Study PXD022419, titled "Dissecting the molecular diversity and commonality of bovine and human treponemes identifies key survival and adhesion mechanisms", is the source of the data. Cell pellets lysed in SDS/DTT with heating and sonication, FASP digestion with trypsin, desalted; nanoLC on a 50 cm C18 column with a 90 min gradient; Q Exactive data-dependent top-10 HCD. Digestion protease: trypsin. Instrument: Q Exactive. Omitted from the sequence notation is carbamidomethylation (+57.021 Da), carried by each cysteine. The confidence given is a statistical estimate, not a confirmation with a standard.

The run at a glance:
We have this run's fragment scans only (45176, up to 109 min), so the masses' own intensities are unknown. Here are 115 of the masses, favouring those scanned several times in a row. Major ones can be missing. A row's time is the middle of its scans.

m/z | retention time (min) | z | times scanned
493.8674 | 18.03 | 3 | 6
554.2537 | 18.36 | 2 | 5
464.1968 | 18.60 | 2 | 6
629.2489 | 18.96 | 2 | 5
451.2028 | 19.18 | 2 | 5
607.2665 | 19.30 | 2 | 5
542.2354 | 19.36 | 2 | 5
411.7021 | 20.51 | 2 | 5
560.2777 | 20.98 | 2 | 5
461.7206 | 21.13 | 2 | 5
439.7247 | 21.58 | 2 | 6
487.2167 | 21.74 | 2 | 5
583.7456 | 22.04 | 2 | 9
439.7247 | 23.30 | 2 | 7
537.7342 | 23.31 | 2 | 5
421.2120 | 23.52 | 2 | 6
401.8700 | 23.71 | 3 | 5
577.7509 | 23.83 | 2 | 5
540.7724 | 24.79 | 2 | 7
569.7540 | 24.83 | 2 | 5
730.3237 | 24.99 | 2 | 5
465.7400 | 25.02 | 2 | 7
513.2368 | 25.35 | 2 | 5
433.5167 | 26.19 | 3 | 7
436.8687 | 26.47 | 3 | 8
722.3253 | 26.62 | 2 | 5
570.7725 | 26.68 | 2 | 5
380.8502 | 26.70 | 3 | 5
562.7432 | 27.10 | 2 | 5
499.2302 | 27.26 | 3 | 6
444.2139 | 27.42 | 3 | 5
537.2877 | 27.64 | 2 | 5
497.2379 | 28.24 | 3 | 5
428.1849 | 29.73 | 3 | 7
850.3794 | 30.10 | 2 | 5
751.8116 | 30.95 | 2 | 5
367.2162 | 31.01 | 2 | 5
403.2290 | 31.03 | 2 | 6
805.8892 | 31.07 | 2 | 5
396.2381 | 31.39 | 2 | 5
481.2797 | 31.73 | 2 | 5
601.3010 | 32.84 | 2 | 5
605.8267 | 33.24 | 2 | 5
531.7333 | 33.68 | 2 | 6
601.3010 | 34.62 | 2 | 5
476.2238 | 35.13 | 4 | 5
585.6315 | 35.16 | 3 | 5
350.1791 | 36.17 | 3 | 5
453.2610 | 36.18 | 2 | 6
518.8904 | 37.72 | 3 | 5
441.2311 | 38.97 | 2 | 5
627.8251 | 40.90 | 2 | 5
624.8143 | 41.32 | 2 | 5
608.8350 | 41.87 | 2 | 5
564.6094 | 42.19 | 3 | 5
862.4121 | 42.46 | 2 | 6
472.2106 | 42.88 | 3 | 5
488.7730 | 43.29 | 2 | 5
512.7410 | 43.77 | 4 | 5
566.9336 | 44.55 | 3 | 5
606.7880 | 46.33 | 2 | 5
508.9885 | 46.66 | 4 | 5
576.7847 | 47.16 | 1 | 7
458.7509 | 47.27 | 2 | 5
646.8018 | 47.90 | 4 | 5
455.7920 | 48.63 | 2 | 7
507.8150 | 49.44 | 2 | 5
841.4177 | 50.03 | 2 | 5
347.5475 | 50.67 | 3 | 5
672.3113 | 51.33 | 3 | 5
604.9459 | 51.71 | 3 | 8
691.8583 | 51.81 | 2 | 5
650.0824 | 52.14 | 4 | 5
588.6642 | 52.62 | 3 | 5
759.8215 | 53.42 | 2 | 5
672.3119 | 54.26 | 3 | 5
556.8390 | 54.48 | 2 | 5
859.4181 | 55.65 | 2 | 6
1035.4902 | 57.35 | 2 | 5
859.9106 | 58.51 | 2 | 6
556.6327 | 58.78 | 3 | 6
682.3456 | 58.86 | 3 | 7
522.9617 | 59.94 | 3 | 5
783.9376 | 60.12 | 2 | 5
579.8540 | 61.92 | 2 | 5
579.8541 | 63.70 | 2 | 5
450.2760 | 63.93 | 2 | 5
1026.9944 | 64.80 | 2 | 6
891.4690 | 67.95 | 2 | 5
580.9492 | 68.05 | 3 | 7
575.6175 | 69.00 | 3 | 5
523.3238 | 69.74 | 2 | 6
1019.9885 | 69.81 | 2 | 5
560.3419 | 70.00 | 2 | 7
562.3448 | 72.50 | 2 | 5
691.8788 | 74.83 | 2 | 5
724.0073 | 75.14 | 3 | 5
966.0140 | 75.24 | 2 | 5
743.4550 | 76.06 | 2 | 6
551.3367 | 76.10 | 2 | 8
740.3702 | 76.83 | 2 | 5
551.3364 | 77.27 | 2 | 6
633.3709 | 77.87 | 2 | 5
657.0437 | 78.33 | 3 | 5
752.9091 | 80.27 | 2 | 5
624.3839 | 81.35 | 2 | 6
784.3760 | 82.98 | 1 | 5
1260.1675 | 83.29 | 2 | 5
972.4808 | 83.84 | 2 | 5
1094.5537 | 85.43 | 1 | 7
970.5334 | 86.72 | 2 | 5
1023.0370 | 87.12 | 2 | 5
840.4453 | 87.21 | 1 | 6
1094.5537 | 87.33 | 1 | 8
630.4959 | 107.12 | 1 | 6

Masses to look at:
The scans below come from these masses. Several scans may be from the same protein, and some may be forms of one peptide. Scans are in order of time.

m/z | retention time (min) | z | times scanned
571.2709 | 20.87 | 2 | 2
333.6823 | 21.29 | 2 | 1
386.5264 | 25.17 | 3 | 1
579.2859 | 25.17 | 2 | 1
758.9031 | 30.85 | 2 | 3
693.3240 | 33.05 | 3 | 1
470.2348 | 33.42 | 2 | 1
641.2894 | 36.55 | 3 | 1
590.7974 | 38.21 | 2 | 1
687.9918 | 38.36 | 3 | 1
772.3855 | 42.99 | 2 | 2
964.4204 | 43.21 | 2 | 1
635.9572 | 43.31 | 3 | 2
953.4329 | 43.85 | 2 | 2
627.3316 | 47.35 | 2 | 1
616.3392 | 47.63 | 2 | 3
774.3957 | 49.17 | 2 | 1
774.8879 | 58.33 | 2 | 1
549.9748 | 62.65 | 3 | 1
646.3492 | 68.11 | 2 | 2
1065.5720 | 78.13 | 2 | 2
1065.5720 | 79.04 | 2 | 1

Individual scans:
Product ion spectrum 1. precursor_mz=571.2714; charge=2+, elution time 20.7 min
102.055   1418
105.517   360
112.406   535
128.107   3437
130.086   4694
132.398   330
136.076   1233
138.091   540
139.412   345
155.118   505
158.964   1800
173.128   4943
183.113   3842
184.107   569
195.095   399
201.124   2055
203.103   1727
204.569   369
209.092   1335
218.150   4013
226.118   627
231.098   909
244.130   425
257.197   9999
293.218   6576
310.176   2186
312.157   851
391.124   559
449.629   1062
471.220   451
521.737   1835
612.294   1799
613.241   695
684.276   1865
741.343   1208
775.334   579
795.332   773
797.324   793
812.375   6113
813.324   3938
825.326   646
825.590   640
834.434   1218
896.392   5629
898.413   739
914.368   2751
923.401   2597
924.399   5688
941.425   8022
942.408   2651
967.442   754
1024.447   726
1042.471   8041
Assignments: {"y(2) +AK": 218.150, "y(6)": 612.294, "y(7) +E": 741.343, "y(8) +A": 812.375, "y(9) +E": 941.425, "y(9)++": 471.220, "y(10) +T": 1042.471, "y(10)++": 521.737, "b(2) +VT": 201.124, "b(9)": 924.399, "y(1)-NH3": 130.086, "y(9)-H2O": 923.401, "y(10)-H2O": 1024.447, "b(2)-H2O": 183.113, "b(3)-H2O": 312.157, "a(2)": 173.128, "internal TE-CO": 203.103, "internal VSG-H2O": 226.118, "internal TE": 231.098, "internal VSG": 244.130, "imm. E": 102.055}
Rank 1: VTEAEVSGEAK with a sodium ion in place of a proton (+21.982 Da); the site is not settled (fairly confident)

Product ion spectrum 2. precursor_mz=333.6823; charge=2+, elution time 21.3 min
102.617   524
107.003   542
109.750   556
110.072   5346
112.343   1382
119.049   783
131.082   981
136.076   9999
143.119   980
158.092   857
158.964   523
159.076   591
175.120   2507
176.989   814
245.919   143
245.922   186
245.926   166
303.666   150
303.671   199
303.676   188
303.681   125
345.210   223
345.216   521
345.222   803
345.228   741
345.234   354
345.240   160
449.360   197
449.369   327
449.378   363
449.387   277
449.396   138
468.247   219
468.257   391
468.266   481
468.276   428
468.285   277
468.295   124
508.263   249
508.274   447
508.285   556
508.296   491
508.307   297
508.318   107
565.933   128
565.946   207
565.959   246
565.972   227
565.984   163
Assignments: -
Rank 1: no peptide assigned

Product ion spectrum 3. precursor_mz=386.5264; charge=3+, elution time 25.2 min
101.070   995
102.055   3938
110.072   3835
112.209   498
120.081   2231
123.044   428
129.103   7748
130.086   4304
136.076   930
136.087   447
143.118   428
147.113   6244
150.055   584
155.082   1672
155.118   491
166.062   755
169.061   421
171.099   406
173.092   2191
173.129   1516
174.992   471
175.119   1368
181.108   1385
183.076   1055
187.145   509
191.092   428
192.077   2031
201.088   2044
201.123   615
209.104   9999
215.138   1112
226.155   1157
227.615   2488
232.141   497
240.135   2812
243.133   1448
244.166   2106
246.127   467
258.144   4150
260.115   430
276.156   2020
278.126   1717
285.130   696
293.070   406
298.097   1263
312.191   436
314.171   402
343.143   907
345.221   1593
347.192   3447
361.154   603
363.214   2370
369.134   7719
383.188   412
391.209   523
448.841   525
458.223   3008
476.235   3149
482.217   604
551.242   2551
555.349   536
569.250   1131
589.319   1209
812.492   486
Assignments: {"y(1) +K": 147.113, "y(2) +E": 276.156, "y(3) +A": 347.192, "y(4) +E": 476.235, "y(5) +L": 589.319, "b(2) +AH": 209.104, "b(3) +C": 369.134, "b(4) +I": 482.217, "b(5) +S": 569.250, "b(5)++": 285.130, "y(1)-H2O": 129.103, "y(1)-NH3": 130.086, "y(2)-H2O": 258.144, "y(4)-H2O": 458.223, "b(2)-H2O": 191.092, "b(5)-H2O": 551.242, "a(2)": 181.108, "internal EA-CO": 173.092, "internal IS-CO": 173.129, "internal EA-H2O": 183.076, "internal EA": 201.088, "internal IS": 201.123, "internal LE-CO": 215.138, "internal LE": 243.133, "internal HC": 298.097, "internal LEA": 314.171, "internal CIS-H2O": 343.143, "internal CIS": 361.154, "imm. E": 102.055, "imm. H": 110.072}
Rank 1: AHCISLEAEK (confident)

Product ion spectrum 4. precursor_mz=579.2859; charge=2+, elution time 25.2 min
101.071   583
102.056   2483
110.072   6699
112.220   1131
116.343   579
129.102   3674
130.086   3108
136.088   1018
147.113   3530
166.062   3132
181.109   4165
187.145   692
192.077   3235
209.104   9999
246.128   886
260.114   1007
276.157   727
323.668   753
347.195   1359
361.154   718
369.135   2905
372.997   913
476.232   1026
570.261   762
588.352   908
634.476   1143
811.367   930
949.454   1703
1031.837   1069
Same neutral mass as scan 3, at another charge and at about the same time. The peaks in common include scan 3's b(2), b(3), y(1), y(2), y(3) and y(4).
Assignments: {"y(1) +K": 147.113, "y(2) +E": 276.157, "y(3) +A": 347.195, "y(4) +E": 476.232, "y(8)": 949.454, "b(2) +AH": 209.104, "b(3) +C": 369.135, "b(7)": 811.367, "y(1)-H2O": 129.102, "y(1)-NH3": 130.086, "a(2)": 181.109, "internal CIS": 361.154, "imm. E": 102.056, "imm. H": 110.072}
Rank 1: AHCISLEAEK (confident)

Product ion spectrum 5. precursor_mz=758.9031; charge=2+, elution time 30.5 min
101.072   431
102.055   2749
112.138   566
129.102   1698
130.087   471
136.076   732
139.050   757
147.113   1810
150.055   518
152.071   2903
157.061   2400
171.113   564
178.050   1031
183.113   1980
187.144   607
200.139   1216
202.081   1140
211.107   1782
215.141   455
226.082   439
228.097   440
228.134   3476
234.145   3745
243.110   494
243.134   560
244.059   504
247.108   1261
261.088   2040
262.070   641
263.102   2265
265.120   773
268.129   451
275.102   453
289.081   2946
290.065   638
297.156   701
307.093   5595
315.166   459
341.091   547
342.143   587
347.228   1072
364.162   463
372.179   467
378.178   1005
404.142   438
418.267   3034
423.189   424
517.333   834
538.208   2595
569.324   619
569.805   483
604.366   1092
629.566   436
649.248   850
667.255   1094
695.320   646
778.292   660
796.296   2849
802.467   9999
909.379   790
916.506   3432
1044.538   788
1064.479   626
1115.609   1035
Assignments: {"y(1) +K": 147.113, "y(2) +S": 234.145, "y(3) +L": 347.228, "y(4) +A": 418.267, "y(5) +V": 517.333, "y(6) +S": 604.366, "y(8) +PT": 802.467, "y(9) +N": 916.506, "y(11) +AQ": 1115.609, "b(2) +LN": 228.134, "b(3) +S": 315.166, "y(1)-H2O": 129.102, "y(1)-NH3": 130.087, "b(2)-NH3": 211.107, "b(3)-H2O": 297.156, "a(2)": 200.139, "imm. Q": 101.072}
Rank 1: LNSSAQNPTSVALSK (confident)

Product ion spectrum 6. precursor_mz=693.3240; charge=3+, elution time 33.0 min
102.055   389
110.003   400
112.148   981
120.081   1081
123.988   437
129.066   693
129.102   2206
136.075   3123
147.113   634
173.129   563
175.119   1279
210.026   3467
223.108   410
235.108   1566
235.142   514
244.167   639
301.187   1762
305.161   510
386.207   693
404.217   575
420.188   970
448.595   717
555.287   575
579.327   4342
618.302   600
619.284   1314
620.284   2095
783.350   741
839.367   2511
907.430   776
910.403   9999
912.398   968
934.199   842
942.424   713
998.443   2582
Assignments: {"y(1) +K": 147.113, "y(3) +EQ": 404.217, "y(5) +TD": 620.284, "y(6) +Y": 783.350, "y(9) +GAS": 998.443, "b(5)": 619.284, "b(7) +YG": 839.367, "b(7)++": 420.188, "b(8) +A": 910.403, "y(1)-H2O": 129.102, "y(3)-H2O": 386.207, "b(5)-CH4SO": 555.287, "internal GA": 129.066, "imm. E": 102.055, "imm. Y": 136.075}
Rank 1: RTVM[+15.9949]DYGAVAGASYTDEQK (fairly confident)

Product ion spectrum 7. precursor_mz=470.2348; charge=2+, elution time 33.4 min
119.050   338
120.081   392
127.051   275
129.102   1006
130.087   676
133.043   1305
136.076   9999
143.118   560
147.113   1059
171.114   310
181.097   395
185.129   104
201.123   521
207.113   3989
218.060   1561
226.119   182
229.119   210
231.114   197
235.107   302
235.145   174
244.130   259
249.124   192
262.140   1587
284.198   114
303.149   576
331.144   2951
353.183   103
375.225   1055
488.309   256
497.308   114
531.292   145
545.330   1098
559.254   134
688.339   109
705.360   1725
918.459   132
Assignments: {"y(1) +K": 147.113, "y(2) +D": 262.140, "y(3) +L": 375.225, "y(4) +L": 488.309, "y(5) +G": 545.330, "y(6) +C": 705.360, "y(6)++": 353.183, "b(2) +AY": 235.107, "y(1)-H2O": 129.102, "y(1)-NH3": 130.087, "y(2)-H2O": 244.130, "y(6)-NH3": 688.339, "a(2)": 207.113, "internal GL-CO": 143.118, "internal GL": 171.114, "internal LD-CO": 201.123, "internal CG": 218.060, "internal LD": 229.119, "internal GLL": 284.198, "internal CGL": 331.144, "imm. C(cam)": 133.043, "imm. Y": 136.076}
Rank 1: AYCGLLDK (confident)

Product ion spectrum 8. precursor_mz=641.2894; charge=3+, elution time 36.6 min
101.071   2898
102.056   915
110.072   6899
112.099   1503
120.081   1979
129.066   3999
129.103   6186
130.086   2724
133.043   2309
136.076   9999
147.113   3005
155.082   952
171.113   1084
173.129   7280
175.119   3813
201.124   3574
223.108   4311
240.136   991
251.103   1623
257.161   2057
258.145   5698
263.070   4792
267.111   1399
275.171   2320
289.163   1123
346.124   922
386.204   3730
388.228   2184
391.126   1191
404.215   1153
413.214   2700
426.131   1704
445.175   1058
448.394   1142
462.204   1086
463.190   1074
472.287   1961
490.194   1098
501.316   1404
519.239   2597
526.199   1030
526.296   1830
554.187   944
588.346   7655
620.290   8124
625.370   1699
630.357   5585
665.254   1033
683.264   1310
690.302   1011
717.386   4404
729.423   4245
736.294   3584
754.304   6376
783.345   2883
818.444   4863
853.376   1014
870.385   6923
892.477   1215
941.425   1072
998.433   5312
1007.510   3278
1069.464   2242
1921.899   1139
Relative to scan 6, the neutral mass is about 156.10 Da lighter. Shared peaks include scan 6's y(1), y(3), y(5), y(6) and y(9). Shifted by that mass: that scan's b(5) to 463.190 (b(4) here), b(7) to 683.264 (b(6) here), b(8) to 754.304 (b(7) here).
Assignments: {"y(1) +K": 147.113, "y(2) +Q": 275.171, "y(3) +E": 404.215, "y(4) +D": 519.239, "y(5) +T": 620.290, "y(6) +Y": 783.345, "y(7) +S": 870.385, "y(8) +A": 941.425, "y(9) +G": 998.433, "y(10) +A": 1069.464, "b(2) +TV": 201.124, "b(4) +M[+15.9949]D": 463.190, "b(6) +YG": 683.264, "b(7) +A": 754.304, "b(8) +V": 853.376, "y(1)-H2O": 129.103, "y(1)-NH3": 130.086, "y(2)-H2O": 257.161, "y(2)-NH3": 258.145, "y(3)-H2O": 386.204, "y(8)-H2O++": 462.204, "b(4)-H2O": 445.175, "b(6)-H2O": 665.254, "b(7)-H2O": 736.294, "a(2)": 173.129, "internal GA": 129.066, "internal AV": 171.113, "internal SY-CO": 223.108, "internal SY": 251.103, "internal M[+15.9949]D": 263.070, "internal TDE": 346.124, "internal M[+15.9949]DY": 426.131, "imm. Q": 101.071, "imm. E": 102.056, "imm. Y": 136.076}
Rank 1: TVM[+15.9949]DYGAVAGASYTDEQK (confident)

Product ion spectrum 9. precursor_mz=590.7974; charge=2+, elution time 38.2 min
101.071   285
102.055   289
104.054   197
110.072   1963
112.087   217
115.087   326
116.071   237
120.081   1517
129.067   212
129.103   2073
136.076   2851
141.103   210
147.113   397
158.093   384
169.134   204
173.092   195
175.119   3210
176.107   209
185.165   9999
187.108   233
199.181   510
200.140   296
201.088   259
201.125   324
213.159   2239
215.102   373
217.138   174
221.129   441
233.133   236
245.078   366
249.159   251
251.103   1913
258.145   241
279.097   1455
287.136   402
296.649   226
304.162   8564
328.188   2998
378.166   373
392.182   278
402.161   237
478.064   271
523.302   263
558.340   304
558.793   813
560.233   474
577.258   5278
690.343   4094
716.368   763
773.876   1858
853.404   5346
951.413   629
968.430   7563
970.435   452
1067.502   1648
Assignments: {"y(1) +R": 175.119, "y(2) +E": 304.162, "y(5) +GTD": 577.258, "y(6) +L": 690.343, "y(7) +Y": 853.404, "y(8) +D": 968.430, "y(9) +V": 1067.502, "b(2) +LV": 213.159, "b(3) +D": 328.188, "y(1)-NH3": 158.093, "y(2)-NH3": 287.136, "y(3)-NH3": 402.161, "y(5)-NH3": 560.233, "y(8)-NH3": 951.413, "a(2)": 185.165, "internal VD-CO": 187.108, "internal VD": 215.102, "internal DE": 245.078, "internal DY-CO": 251.103, "internal DY": 279.097, "internal VDY": 378.166, "internal DYL": 392.182, "imm. E": 102.055, "imm. R-NH3": 112.087, "imm. Y": 136.076}
Rank 1: LVDYLGTDER (confident)

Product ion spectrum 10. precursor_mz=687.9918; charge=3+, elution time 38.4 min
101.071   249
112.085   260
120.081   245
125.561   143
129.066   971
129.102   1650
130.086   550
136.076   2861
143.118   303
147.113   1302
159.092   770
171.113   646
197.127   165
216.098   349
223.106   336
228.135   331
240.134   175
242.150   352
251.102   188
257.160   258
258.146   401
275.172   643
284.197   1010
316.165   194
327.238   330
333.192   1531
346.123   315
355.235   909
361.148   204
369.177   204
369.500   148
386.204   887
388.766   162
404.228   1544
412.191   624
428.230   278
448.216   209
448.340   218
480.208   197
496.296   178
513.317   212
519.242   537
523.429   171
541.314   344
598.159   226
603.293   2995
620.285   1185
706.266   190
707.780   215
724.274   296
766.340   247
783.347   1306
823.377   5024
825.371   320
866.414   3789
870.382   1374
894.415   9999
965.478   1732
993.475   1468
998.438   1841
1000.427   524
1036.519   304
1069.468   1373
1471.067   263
Compared with scan 6, the neutral mass is about 16.00 Da lighter. Recurring here: that scan's y(1), y(5), y(6) and y(9). Moved by the same mass, divided by the ion's charge: that scan's b(5) to 603.293, b(7) to 823.377, b(7)++ to 412.191, b(8) to 894.415.
Assignments: {"y(1) +K": 147.113, "y(2) +Q": 275.172, "y(4) +DE": 519.242, "y(5) +T": 620.285, "y(6) +Y": 783.347, "y(7) +S": 870.382, "y(9) +GA": 998.438, "y(10) +A": 1069.468, "b(5)": 603.293, "b(6) +Y": 766.340, "b(7) +G": 823.377, "b(7)++": 412.191, "b(8) +A": 894.415, "b(9) +V": 993.475, "y(1)-H2O": 129.102, "y(1)-NH3": 130.086, "y(2)-H2O": 257.160, "y(2)-NH3": 258.146, "y(3)-H2O": 386.204, "a(8)": 866.414, "internal GA": 129.066, "internal AV-CO": 143.118, "internal AV": 171.113, "internal GAS": 216.098, "internal SY-CO": 223.106, "internal GAV": 228.135, "internal AVA": 242.150, "internal SY": 251.102, "internal TDE": 346.123, "imm. Q": 101.071, "imm. Y": 136.076}
Rank 1: RTVMDYGAVAGASYTDEQK (confident)

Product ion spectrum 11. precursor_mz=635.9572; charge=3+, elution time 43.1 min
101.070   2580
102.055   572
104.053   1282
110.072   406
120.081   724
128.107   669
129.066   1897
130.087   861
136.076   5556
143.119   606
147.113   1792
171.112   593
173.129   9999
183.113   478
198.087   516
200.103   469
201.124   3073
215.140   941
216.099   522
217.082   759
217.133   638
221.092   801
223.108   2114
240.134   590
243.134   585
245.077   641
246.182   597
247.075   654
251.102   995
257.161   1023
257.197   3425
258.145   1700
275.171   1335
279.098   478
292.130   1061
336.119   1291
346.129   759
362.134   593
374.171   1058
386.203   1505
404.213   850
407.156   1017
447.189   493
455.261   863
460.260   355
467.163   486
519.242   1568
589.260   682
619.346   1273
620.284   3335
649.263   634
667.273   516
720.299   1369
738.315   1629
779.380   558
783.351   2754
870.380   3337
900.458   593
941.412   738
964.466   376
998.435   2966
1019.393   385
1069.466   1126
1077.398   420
Relative to scan 8, the neutral mass is about 16.00 Da lighter. Recurring here: scan 8's y(3), y(4), y(5), y(6), y(7), y(8), y(9) and y(10). Moved by the same mass: that scan's b(4) to 447.189, b(6) to 667.273, b(7) to 738.315.
Assignments: {"y(1) +K": 147.113, "y(2) +Q": 275.171, "y(3) +E": 404.213, "y(4) +D": 519.242, "y(5) +T": 620.284, "y(6) +Y": 783.351, "y(7) +S": 870.380, "y(8) +A": 941.412, "y(9) +G": 998.435, "y(10) +A": 1069.466, "b(2) +TV": 201.124, "b(4) +MD": 447.189, "b(6) +YG": 667.273, "b(7) +A": 738.315, "y(1)-NH3": 130.087, "y(2)-H2O": 257.161, "y(2)-NH3": 258.145, "y(3)-H2O": 386.203, "b(2)-H2O": 183.113, "b(6)-H2O": 649.263, "b(7)-H2O": 720.299, "a(2)": 173.129, "internal GA": 129.066, "internal AV-CO": 143.119, "internal AV": 171.112, "internal GAS-H2O": 198.087, "internal AGA": 200.103, "internal GAS": 216.099, "internal TD": 217.082, "internal YG": 221.092, "internal SY-CO": 223.108, "internal DE": 245.077, "internal MD": 247.075, "internal SY": 251.102, "internal DY": 279.098, "internal YGA": 292.130, "internal DYG": 336.119, "internal DYGA": 407.156, "imm. Q": 101.070, "imm. E": 102.055, "imm. M": 104.053, "imm. Y": 136.076}
Rank 1: TVMDYGAVAGASYTDEQK (confident)

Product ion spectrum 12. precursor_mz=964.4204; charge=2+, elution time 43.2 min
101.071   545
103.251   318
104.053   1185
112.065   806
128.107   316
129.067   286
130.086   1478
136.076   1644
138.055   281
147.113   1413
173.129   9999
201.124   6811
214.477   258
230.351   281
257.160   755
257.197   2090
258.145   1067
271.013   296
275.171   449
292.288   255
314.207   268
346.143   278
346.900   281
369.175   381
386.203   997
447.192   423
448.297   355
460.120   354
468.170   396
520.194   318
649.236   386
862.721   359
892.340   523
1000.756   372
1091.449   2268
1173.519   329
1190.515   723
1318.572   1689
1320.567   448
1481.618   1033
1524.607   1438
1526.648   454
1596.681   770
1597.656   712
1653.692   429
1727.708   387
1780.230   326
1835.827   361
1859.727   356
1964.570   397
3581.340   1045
Against scan 11, this peptide measures about 21.98 Da heavier. Recurring here: that scan's b(2), b(4), y(1) and y(2). Moved by the same mass: scan 11's y(10) to 1091.449.
Assignments: {"y(1) +K": 147.113, "y(2) +Q": 275.171, "y(10)": 1091.449, "y(11) +V": 1190.515, "y(13) +GA": 1318.572, "y(15) +DY": 1596.681, "y(16) +M": 1727.708, "b(2) +TV": 201.124, "b(4) +MD": 447.192, "b(15)": 1524.607, "b(16) +E": 1653.692, "y(1)-NH3": 130.086, "y(2)-H2O": 257.160, "y(2)-NH3": 258.145, "y(3)-H2O": 386.203, "y(11)-NH3": 1173.519, "a(2)": 173.129, "internal GA": 129.067, "internal VMD": 346.143, "imm. Q": 101.071, "imm. M": 104.053, "imm. Y": 136.076}
Rank 1: TVMDYGAVAGASYTDEQK with a sodium ion in place of a proton (+21.982 Da); the site is not settled (fairly confident)

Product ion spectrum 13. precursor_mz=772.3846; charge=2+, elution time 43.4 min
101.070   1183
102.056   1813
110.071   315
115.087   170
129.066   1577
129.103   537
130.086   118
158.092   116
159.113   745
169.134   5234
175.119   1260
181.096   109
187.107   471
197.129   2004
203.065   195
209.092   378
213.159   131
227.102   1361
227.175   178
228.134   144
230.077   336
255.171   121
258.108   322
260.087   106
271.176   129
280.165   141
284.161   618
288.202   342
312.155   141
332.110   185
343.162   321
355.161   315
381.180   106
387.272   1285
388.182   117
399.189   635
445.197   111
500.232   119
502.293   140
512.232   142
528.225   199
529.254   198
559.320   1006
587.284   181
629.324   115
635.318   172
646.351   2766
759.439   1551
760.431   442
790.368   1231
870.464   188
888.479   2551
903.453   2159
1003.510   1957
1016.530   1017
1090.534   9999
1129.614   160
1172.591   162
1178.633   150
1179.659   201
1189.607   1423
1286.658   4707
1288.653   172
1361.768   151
Assignments: {"y(1) +R": 175.119, "y(2) +I": 288.202, "y(3) +V": 387.272, "y(5) +GD": 559.320, "y(6) +S": 646.351, "y(7) +L": 759.439, "y(8) +E": 888.479, "y(9) +D": 1003.510, "y(10) +S": 1090.534, "y(11) +V": 1189.607, "y(12) +P": 1286.658, "b(2) +GA": 129.066, "b(3) +E": 258.108, "b(4) +P": 355.161, "y(1)-NH3": 158.092, "y(2)-NH3": 271.176, "y(6)-NH3": 629.324, "y(8)-H2O": 870.464, "y(12)-NH3++": 635.318, "a(2)": 101.070, "internal VS-CO": 159.113, "internal PV-CO": 169.134, "internal VS": 187.107, "internal PV": 197.129, "internal SD": 203.065, "internal EP-H2O": 209.092, "internal VI": 213.159, "internal EP": 227.102, "internal SGD": 260.087, "internal PVS": 284.161, "internal SDE": 332.110, "internal PVSD": 399.189, "internal SDEL": 445.197, "imm. E": 102.056}
Rank 1: GAEPVSDELSGDVIR (confident)

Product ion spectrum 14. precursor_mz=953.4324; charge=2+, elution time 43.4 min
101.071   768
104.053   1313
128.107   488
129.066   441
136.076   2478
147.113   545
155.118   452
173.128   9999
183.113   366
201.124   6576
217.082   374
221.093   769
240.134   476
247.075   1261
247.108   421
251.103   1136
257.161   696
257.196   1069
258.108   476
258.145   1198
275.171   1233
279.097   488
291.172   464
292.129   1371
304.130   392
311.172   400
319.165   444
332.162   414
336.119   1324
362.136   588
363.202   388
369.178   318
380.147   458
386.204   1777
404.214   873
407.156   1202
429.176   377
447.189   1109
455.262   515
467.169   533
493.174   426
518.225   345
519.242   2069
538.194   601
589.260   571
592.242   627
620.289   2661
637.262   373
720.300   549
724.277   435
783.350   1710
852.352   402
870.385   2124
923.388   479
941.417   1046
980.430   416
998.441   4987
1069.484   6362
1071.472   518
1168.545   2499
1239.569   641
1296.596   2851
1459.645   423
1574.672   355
The same neutral mass as scan 11, at another charge and at about the same time. The peaks in common include that scan's y(3), y(4), y(5), y(6), y(7), y(8), y(9) and y(10).
Assignments: {"y(1) +K": 147.113, "y(2) +Q": 275.171, "y(3) +E": 404.214, "y(4) +D": 519.242, "y(5) +T": 620.289, "y(6) +Y": 783.350, "y(7) +S": 870.385, "y(8) +A": 941.417, "y(9) +G": 998.441, "y(10) +A": 1069.484, "y(11) +V": 1168.545, "y(12) +A": 1239.569, "y(13) +G": 1296.596, "y(14) +Y": 1459.645, "y(15) +D": 1574.672, "b(2) +TV": 201.124, "b(3) +M": 332.162, "b(4) +D": 447.189, "y(2)-H2O": 257.161, "y(2)-NH3": 258.145, "y(3)-H2O": 386.204, "y(9)-H2O": 980.430, "b(2)-H2O": 183.113, "b(4)-H2O": 429.176, "b(5)-H2O": 592.242, "b(7)-H2O": 720.300, "a(2)": 173.128, "internal GA": 129.066, "internal TD": 217.082, "internal YG": 221.093, "internal MD": 247.075, "internal SY": 251.103, "internal EQ": 258.108, "internal DY": 279.097, "internal YGA": 292.129, "internal DYG": 336.119, "internal YTD-H2O": 362.136, "internal YTD": 380.147, "internal DYGA": 407.156, "imm. Q": 101.071, "imm. M": 104.053, "imm. Y": 136.076}
Rank 1: TVMDYGAVAGASYTDEQK (confident)

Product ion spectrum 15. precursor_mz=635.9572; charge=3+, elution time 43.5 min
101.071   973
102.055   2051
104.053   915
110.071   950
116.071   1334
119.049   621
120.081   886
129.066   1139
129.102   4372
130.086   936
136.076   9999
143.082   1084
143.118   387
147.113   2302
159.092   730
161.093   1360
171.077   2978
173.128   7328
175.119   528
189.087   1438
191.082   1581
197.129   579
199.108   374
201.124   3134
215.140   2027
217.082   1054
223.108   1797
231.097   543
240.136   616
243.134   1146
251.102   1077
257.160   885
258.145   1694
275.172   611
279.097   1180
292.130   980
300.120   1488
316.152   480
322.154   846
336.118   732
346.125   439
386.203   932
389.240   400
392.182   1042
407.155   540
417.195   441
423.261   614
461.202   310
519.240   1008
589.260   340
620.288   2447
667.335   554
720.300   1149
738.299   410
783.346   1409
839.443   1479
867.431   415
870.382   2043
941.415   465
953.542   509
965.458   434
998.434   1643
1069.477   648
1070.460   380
Same precursor as scan 11 and at about the same time. The peaks in common include that scan's y(2), y(4), y(5), y(6), y(7), y(8), y(9) and y(10).
Assignments: {"y(1) +K": 147.113, "y(2) +Q": 275.172, "y(4) +DE": 519.240, "y(5) +T": 620.288, "y(6) +Y": 783.346, "y(6)++": 392.182, "y(7) +S": 870.382, "y(8) +A": 941.415, "y(9) +G": 998.434, "y(10) +A": 1069.477, "b(2) +TV": 201.124, "b(7)": 738.299, "b(10) +VAG": 965.458, "y(1)-H2O": 129.102, "y(1)-NH3": 130.086, "y(2)-H2O": 257.160, "y(2)-NH3": 258.145, "y(3)-H2O": 386.203, "b(7)-H2O": 720.300, "a(2)": 173.128, "internal GA": 129.066, "internal TD-CO": 189.087, "internal TD": 217.082, "internal SY-CO": 223.108, "internal SY": 251.102, "internal DY": 279.097, "internal YGA": 292.130, "internal DYG": 336.118, "internal TDE": 346.125, "internal DYGA": 407.155, "imm. Q": 101.071, "imm. E": 102.055, "imm. M": 104.053, "imm. Y": 136.076}
Rank 1: TVMDYGAVAGASYTDEQK (confident)

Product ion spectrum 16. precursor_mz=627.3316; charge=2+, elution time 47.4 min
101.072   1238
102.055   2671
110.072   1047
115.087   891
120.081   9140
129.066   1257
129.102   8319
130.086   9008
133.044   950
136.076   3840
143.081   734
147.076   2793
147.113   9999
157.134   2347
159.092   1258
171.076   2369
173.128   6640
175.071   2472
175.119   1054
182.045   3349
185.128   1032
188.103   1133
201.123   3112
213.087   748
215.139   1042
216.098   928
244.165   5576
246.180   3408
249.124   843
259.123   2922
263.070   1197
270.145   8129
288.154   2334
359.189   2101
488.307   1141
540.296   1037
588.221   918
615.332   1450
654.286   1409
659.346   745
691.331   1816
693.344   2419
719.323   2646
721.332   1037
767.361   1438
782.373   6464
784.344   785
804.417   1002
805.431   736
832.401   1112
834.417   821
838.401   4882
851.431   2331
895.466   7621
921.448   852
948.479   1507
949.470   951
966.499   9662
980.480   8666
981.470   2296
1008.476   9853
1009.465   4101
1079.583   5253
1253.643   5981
Assignments: {"y(1) +K": 147.113, "y(2) +V": 246.180, "y(6)": 782.373, "y(7) +I": 895.466, "y(8) +A": 966.499, "y(9) +L": 1079.583, "y(9)++": 540.296, "b(2) +SS": 175.071, "b(3) +L": 288.154, "b(4) +A": 359.189, "b(9)": 1008.476, "y(1)-H2O": 129.102, "y(1)-NH3": 130.086, "y(8)-H2O": 948.479, "y(8)-NH3": 949.470, "b(3)-H2O": 270.145, "a(2)": 147.076, "a(9)": 980.480, "prec": 1253.643, "internal LA-CO": 157.134, "internal SL-CO": 173.128, "internal LA": 185.128, "internal SL": 201.123, "imm. Q": 101.072, "imm. W": 159.092}
Rank 1: SSLAIAQWEVK with a sodium ion in place of a proton (+21.982 Da); the site is not settled (fairly confident)

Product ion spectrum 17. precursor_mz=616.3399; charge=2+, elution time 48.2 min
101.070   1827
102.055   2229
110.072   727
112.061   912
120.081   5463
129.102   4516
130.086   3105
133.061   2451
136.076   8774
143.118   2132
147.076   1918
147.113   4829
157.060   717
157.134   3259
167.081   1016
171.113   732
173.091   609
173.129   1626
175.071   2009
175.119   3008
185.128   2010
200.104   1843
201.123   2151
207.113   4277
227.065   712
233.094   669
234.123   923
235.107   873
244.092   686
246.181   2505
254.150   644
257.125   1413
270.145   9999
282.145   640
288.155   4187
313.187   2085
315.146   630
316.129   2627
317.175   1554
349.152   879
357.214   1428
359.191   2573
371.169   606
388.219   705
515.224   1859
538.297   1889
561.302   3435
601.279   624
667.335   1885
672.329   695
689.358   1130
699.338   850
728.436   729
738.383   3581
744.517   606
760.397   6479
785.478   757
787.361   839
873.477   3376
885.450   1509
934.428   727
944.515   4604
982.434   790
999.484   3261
Compared with scan 16, this peptide measures about 21.98 Da lighter. Recurring here: scan 16's b(2), b(3), b(4), y(1) and y(2). Moved by the same mass: that scan's y(6) to 760.397, y(7) to 873.477, y(8) to 944.515.
Assignments: {"y(1) +K": 147.113, "y(2) +V": 246.181, "y(4) +WE": 561.302, "y(5) +Q": 689.358, "y(6) +A": 760.397, "y(7) +I": 873.477, "y(8) +A": 944.515, "b(2) +SS": 175.071, "b(3) +L": 288.155, "b(4) +A": 359.191, "y(1)-H2O": 129.102, "y(1)-NH3": 130.086, "y(3)-H2O": 357.214, "y(5)-NH3": 672.329, "b(2)-H2O": 157.060, "b(3)-H2O": 270.145, "a(2)": 147.076, "internal IAQ": 313.187, "internal AQWE": 515.224, "imm. Q": 101.070, "imm. E": 102.055}
Rank 1: SSLAIAQWEVK (confident)
Likely also present: AYNFAELYSR, charge 2, m/z 617.30; its peaks: y(1) 175.119, b(2) 235.107, b(3) 349.152, y(4) 538.297, y(5) 667.335, y(7) 885.450, y(8) 999.484

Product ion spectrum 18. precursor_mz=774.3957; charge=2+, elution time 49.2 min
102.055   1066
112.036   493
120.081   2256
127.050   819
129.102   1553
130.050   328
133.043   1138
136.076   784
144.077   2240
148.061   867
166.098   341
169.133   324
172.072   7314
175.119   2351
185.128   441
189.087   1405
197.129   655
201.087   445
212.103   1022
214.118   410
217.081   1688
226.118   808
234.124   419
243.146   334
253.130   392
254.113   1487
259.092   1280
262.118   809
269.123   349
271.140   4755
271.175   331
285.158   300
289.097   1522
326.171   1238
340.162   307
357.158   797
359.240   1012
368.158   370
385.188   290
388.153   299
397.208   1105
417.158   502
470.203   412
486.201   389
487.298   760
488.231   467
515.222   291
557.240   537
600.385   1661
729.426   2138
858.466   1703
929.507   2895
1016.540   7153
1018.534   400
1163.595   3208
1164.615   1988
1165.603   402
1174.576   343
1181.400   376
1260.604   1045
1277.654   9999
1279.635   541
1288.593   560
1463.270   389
Assignments: {"y(1) +R": 175.119, "y(3) +AI": 359.240, "y(4) +Q": 487.298, "y(5) +L": 600.385, "y(6) +E": 729.426, "y(7) +E": 858.466, "y(8) +A": 929.507, "y(9) +S": 1016.540, "y(10) +F": 1163.595, "y(11) +N": 1277.654, "b(2) +NG": 172.072, "b(3) +V": 271.140, "b(4) +N": 385.188, "y(2)-NH3": 271.175, "b(3)-H2O": 253.130, "b(3)-NH3": 254.113, "b(4)-NH3": 368.158, "b(5)-NH3": 515.222, "a(2)": 144.077, "a(3)": 243.146, "internal AI": 185.128, "internal AE": 201.087, "internal VN": 214.118, "internal NF-CO": 234.124, "internal EE": 259.092, "internal NF": 262.118, "imm. E": 102.055, "imm. F": 120.081}
Rank 1: NGVNFSAEELQAIR (confident)

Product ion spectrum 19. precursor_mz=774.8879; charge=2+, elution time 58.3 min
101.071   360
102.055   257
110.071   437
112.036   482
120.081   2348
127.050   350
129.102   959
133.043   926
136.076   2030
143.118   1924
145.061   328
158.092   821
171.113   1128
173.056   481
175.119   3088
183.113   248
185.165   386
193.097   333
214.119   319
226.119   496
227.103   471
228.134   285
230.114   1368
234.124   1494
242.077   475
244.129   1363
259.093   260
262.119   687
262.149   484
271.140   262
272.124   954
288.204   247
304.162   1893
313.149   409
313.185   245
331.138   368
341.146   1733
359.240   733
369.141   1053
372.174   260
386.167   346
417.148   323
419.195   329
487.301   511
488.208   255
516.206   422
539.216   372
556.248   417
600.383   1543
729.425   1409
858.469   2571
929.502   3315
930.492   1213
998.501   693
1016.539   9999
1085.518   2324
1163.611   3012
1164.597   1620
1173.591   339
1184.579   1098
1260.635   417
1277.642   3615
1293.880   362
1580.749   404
Compared with scan 18, this peptide measures about 0.98 Da heavier. Recurring here: that scan's y(4), y(5), y(6), y(7), y(8), y(9), y(10) and y(11). Moved by the same mass: scan 18's b(2) to 173.056, b(3) to 272.124, b(4) to 386.167.
Assignments: {"y(1) +R": 175.119, "y(2) +I": 288.204, "y(3) +A": 359.240, "y(4) +Q": 487.301, "y(5) +L": 600.383, "y(6) +E": 729.425, "y(7) +E": 858.469, "y(8) +A": 929.502, "y(9) +S": 1016.539, "y(10) +F": 1163.611, "y(11) +N": 1277.642, "b(2) +N[+0.9840]G": 173.056, "b(3) +V": 272.124, "b(4) +N": 386.167, "y(1)-NH3": 158.092, "b(4)-NH3": 369.141, "b(5)-NH3": 516.206, "a(2)": 145.061, "a(3)": 244.129, "internal VN": 214.119, "internal NF-CO": 234.124, "internal EE": 259.093, "internal NF": 262.119, "internal GVN": 271.140, "internal LQA": 313.185, "internal EEL": 372.174, "imm. Q": 101.071, "imm. E": 102.055, "imm. F": 120.081}
Rank 1: N[+0.9840]GVNFSAEELQAIR (fairly confident)

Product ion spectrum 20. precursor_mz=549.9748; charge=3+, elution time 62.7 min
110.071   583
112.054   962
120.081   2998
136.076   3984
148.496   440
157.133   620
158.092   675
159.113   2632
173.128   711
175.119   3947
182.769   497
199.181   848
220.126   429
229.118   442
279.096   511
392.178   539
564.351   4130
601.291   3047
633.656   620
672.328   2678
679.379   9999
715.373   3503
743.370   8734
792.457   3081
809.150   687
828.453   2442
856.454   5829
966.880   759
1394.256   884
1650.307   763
Assignments: {"y(1) +R": 175.119, "y(4) +YLL": 564.351, "y(5) +D": 679.379, "y(6) +I": 792.457, "b(5)": 601.291, "b(6) +A": 672.328, "b(7) +A": 743.370, "b(8) +L": 856.454, "y(1)-NH3": 158.092, "a(2)": 173.128, "a(7)": 715.373, "a(8)": 828.453, "internal ID": 229.118, "internal DY": 279.096, "imm. Y": 136.076}
Rank 1: TVREDAALIDYLLR (confident)

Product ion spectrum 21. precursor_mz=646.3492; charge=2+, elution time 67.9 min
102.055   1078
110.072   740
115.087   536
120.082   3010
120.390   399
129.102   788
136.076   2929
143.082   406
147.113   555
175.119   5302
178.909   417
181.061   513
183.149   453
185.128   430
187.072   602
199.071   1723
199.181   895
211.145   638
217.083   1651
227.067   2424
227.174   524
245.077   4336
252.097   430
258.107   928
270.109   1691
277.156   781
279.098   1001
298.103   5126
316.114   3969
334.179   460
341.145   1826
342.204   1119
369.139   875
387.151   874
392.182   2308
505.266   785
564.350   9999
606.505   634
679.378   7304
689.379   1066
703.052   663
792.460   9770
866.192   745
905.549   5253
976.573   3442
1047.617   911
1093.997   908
Relative to scan 20, the neutral mass is about 356.22 Da lighter. Shared peaks include that scan's y(1), y(4), y(5) and y(6). Shifted by that mass: scan 20's b(5) to 245.077 (b(2) here), b(6) to 316.114 (b(3) here), b(7) to 387.151 (b(4) here).
Assignments: {"y(1) +R": 175.119, "y(4) +YLL": 564.350, "y(5) +D": 679.378, "y(6) +I": 792.460, "y(7) +L": 905.549, "y(8) +A": 976.573, "y(9) +A": 1047.617, "b(2) +ED": 245.077, "b(3) +A": 316.114, "b(4) +A": 387.151, "b(2)-H2O": 227.067, "b(3)-H2O": 298.103, "b(4)-H2O": 369.139, "a(1)": 102.055, "a(2)": 217.083, "internal AA-CO": 115.087, "internal AA": 143.082, "internal AL": 185.128, "internal DA": 187.072, "internal LI-CO": 199.181, "internal LI": 227.174, "internal DAA": 258.107, "internal YL": 277.156, "internal DY": 279.098, "internal LID": 342.204, "internal IDY": 392.182, "internal LIDY": 505.266, "imm. Y": 136.076}
Rank 1: EDAALIDYLLR (confident)

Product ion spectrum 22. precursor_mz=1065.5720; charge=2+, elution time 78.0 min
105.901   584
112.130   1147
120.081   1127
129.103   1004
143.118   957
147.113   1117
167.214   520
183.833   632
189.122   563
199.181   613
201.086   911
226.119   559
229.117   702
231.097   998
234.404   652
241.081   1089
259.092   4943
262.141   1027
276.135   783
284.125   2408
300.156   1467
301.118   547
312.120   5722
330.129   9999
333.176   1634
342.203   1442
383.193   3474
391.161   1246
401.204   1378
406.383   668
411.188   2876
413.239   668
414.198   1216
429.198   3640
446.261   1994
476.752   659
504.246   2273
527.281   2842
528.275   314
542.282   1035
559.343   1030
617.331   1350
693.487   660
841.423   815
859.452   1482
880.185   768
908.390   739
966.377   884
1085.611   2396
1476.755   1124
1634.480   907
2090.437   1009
Assignments: {"y(1) +K": 147.113, "y(2) +D": 262.141, "y(3) +A": 333.176, "y(4) +I": 446.261, "y(5) +I": 559.343, "y(8) +NAD": 859.452, "y(10) +LL": 1085.611, "b(2) +EE": 259.092, "b(3) +A": 330.129, "b(4) +V": 429.198, "b(5) +I": 542.282, "y(1)-H2O": 129.103, "b(2)-H2O": 241.081, "b(3)-H2O": 312.120, "b(4)-H2O": 411.188, "a(2)": 231.097, "a(4)": 401.204, "internal EA": 201.086, "internal LD": 229.117, "internal FQ": 276.135, "internal EAV": 300.156, "internal ILD": 342.203, "internal DFQ": 391.161, "internal EAVI": 413.239, "internal LNAD": 414.198, "internal LDFQ": 504.246, "imm. F": 120.081}
Rank 1: EEAVILDFQLLNADIIADK (confident)

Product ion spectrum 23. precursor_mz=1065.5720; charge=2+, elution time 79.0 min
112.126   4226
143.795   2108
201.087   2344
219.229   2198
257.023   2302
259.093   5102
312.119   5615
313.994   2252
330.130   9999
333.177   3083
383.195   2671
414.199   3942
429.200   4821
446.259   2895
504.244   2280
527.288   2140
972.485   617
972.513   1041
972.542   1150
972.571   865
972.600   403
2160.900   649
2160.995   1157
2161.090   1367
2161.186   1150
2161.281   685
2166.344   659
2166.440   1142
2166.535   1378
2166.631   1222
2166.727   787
Same precursor as scan 22. Recurring here: scan 22's b(2), b(3), b(4), y(3) and y(4).
Assignments: {"y(3) +ADK": 333.177, "y(4) +I": 446.259, "y(9)": 972.542, "b(2) +EE": 259.093, "b(3) +A": 330.130, "b(4) +V": 429.200, "b(3)-H2O": 312.119, "internal EA": 201.087, "internal LNAD": 414.199, "internal LDFQ": 504.244}
Rank 1: EEAVILDFQLLNADIIADK (fairly confident)

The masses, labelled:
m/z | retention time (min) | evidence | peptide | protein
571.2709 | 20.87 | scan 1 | VTEAEVSGEAK with a sodium ion in place of a proton (+21.982 Da); the site is not settled | flaA
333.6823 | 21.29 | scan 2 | unknown | -
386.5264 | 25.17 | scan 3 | AHCISLEAEK | thyX
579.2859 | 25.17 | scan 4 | AHCISLEAEK | thyX
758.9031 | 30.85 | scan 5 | LNSSAQNPTSVALSK | flaA
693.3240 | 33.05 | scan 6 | RTVM[+15.9949]DYGAVAGASYTDEQK | flaA
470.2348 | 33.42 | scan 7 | AYCGLLDK | thyX
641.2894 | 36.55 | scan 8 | TVM[+15.9949]DYGAVAGASYTDEQK | flaA
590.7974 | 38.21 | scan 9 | LVDYLGTDER | thyX
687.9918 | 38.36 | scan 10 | RTVMDYGAVAGASYTDEQK | flaA
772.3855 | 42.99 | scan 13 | GAEPVSDELSGDVIR | thyX
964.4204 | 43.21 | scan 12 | TVMDYGAVAGASYTDEQK, carrying a sodium ion in place of a proton (+21.982 Da) at an undetermined site | flaA
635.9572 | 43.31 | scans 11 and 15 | TVMDYGAVAGASYTDEQK | flaA
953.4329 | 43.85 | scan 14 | TVMDYGAVAGASYTDEQK | flaA
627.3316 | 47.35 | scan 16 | SSLAIAQWEVK with a sodium ion in place of a proton (+21.982 Da) (unlocalised) | flaA
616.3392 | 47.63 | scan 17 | SSLAIAQWEVK | flaA
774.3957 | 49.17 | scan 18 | NGVNFSAEELQAIR | thyX
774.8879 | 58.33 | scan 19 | N[+0.9840]GVNFSAEELQAIR | thyX
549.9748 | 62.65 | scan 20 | TVREDAALIDYLLR | thyX
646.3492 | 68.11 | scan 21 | EDAALIDYLLR | thyX
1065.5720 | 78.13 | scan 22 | EEAVILDFQLLNADIIADK | flaA
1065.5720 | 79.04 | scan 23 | EEAVILDFQLLNADIIADK | flaA

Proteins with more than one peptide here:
- Scans 1, 5, 6, 8, 10, 11, 12, 14, 15, 16, 17, 22 and 23: 6 peptides of Flagellar filament outer layer protein (flaA, S6A3W7, Treponema pedis). These scans cover residues 22-40, 49-67 and 72-108 of its 359 residues.
- Scans 3, 4, 7, 9, 13, 18, 19, 20 and 21: 7 peptides of Flavin-dependent thymidylate synthase (thyX, S5ZXC6, Treponema pedis). These scans cover residues 2-11, 27-36, 51-64, 132-146, 158-165 and 237-250 of its 278 residues.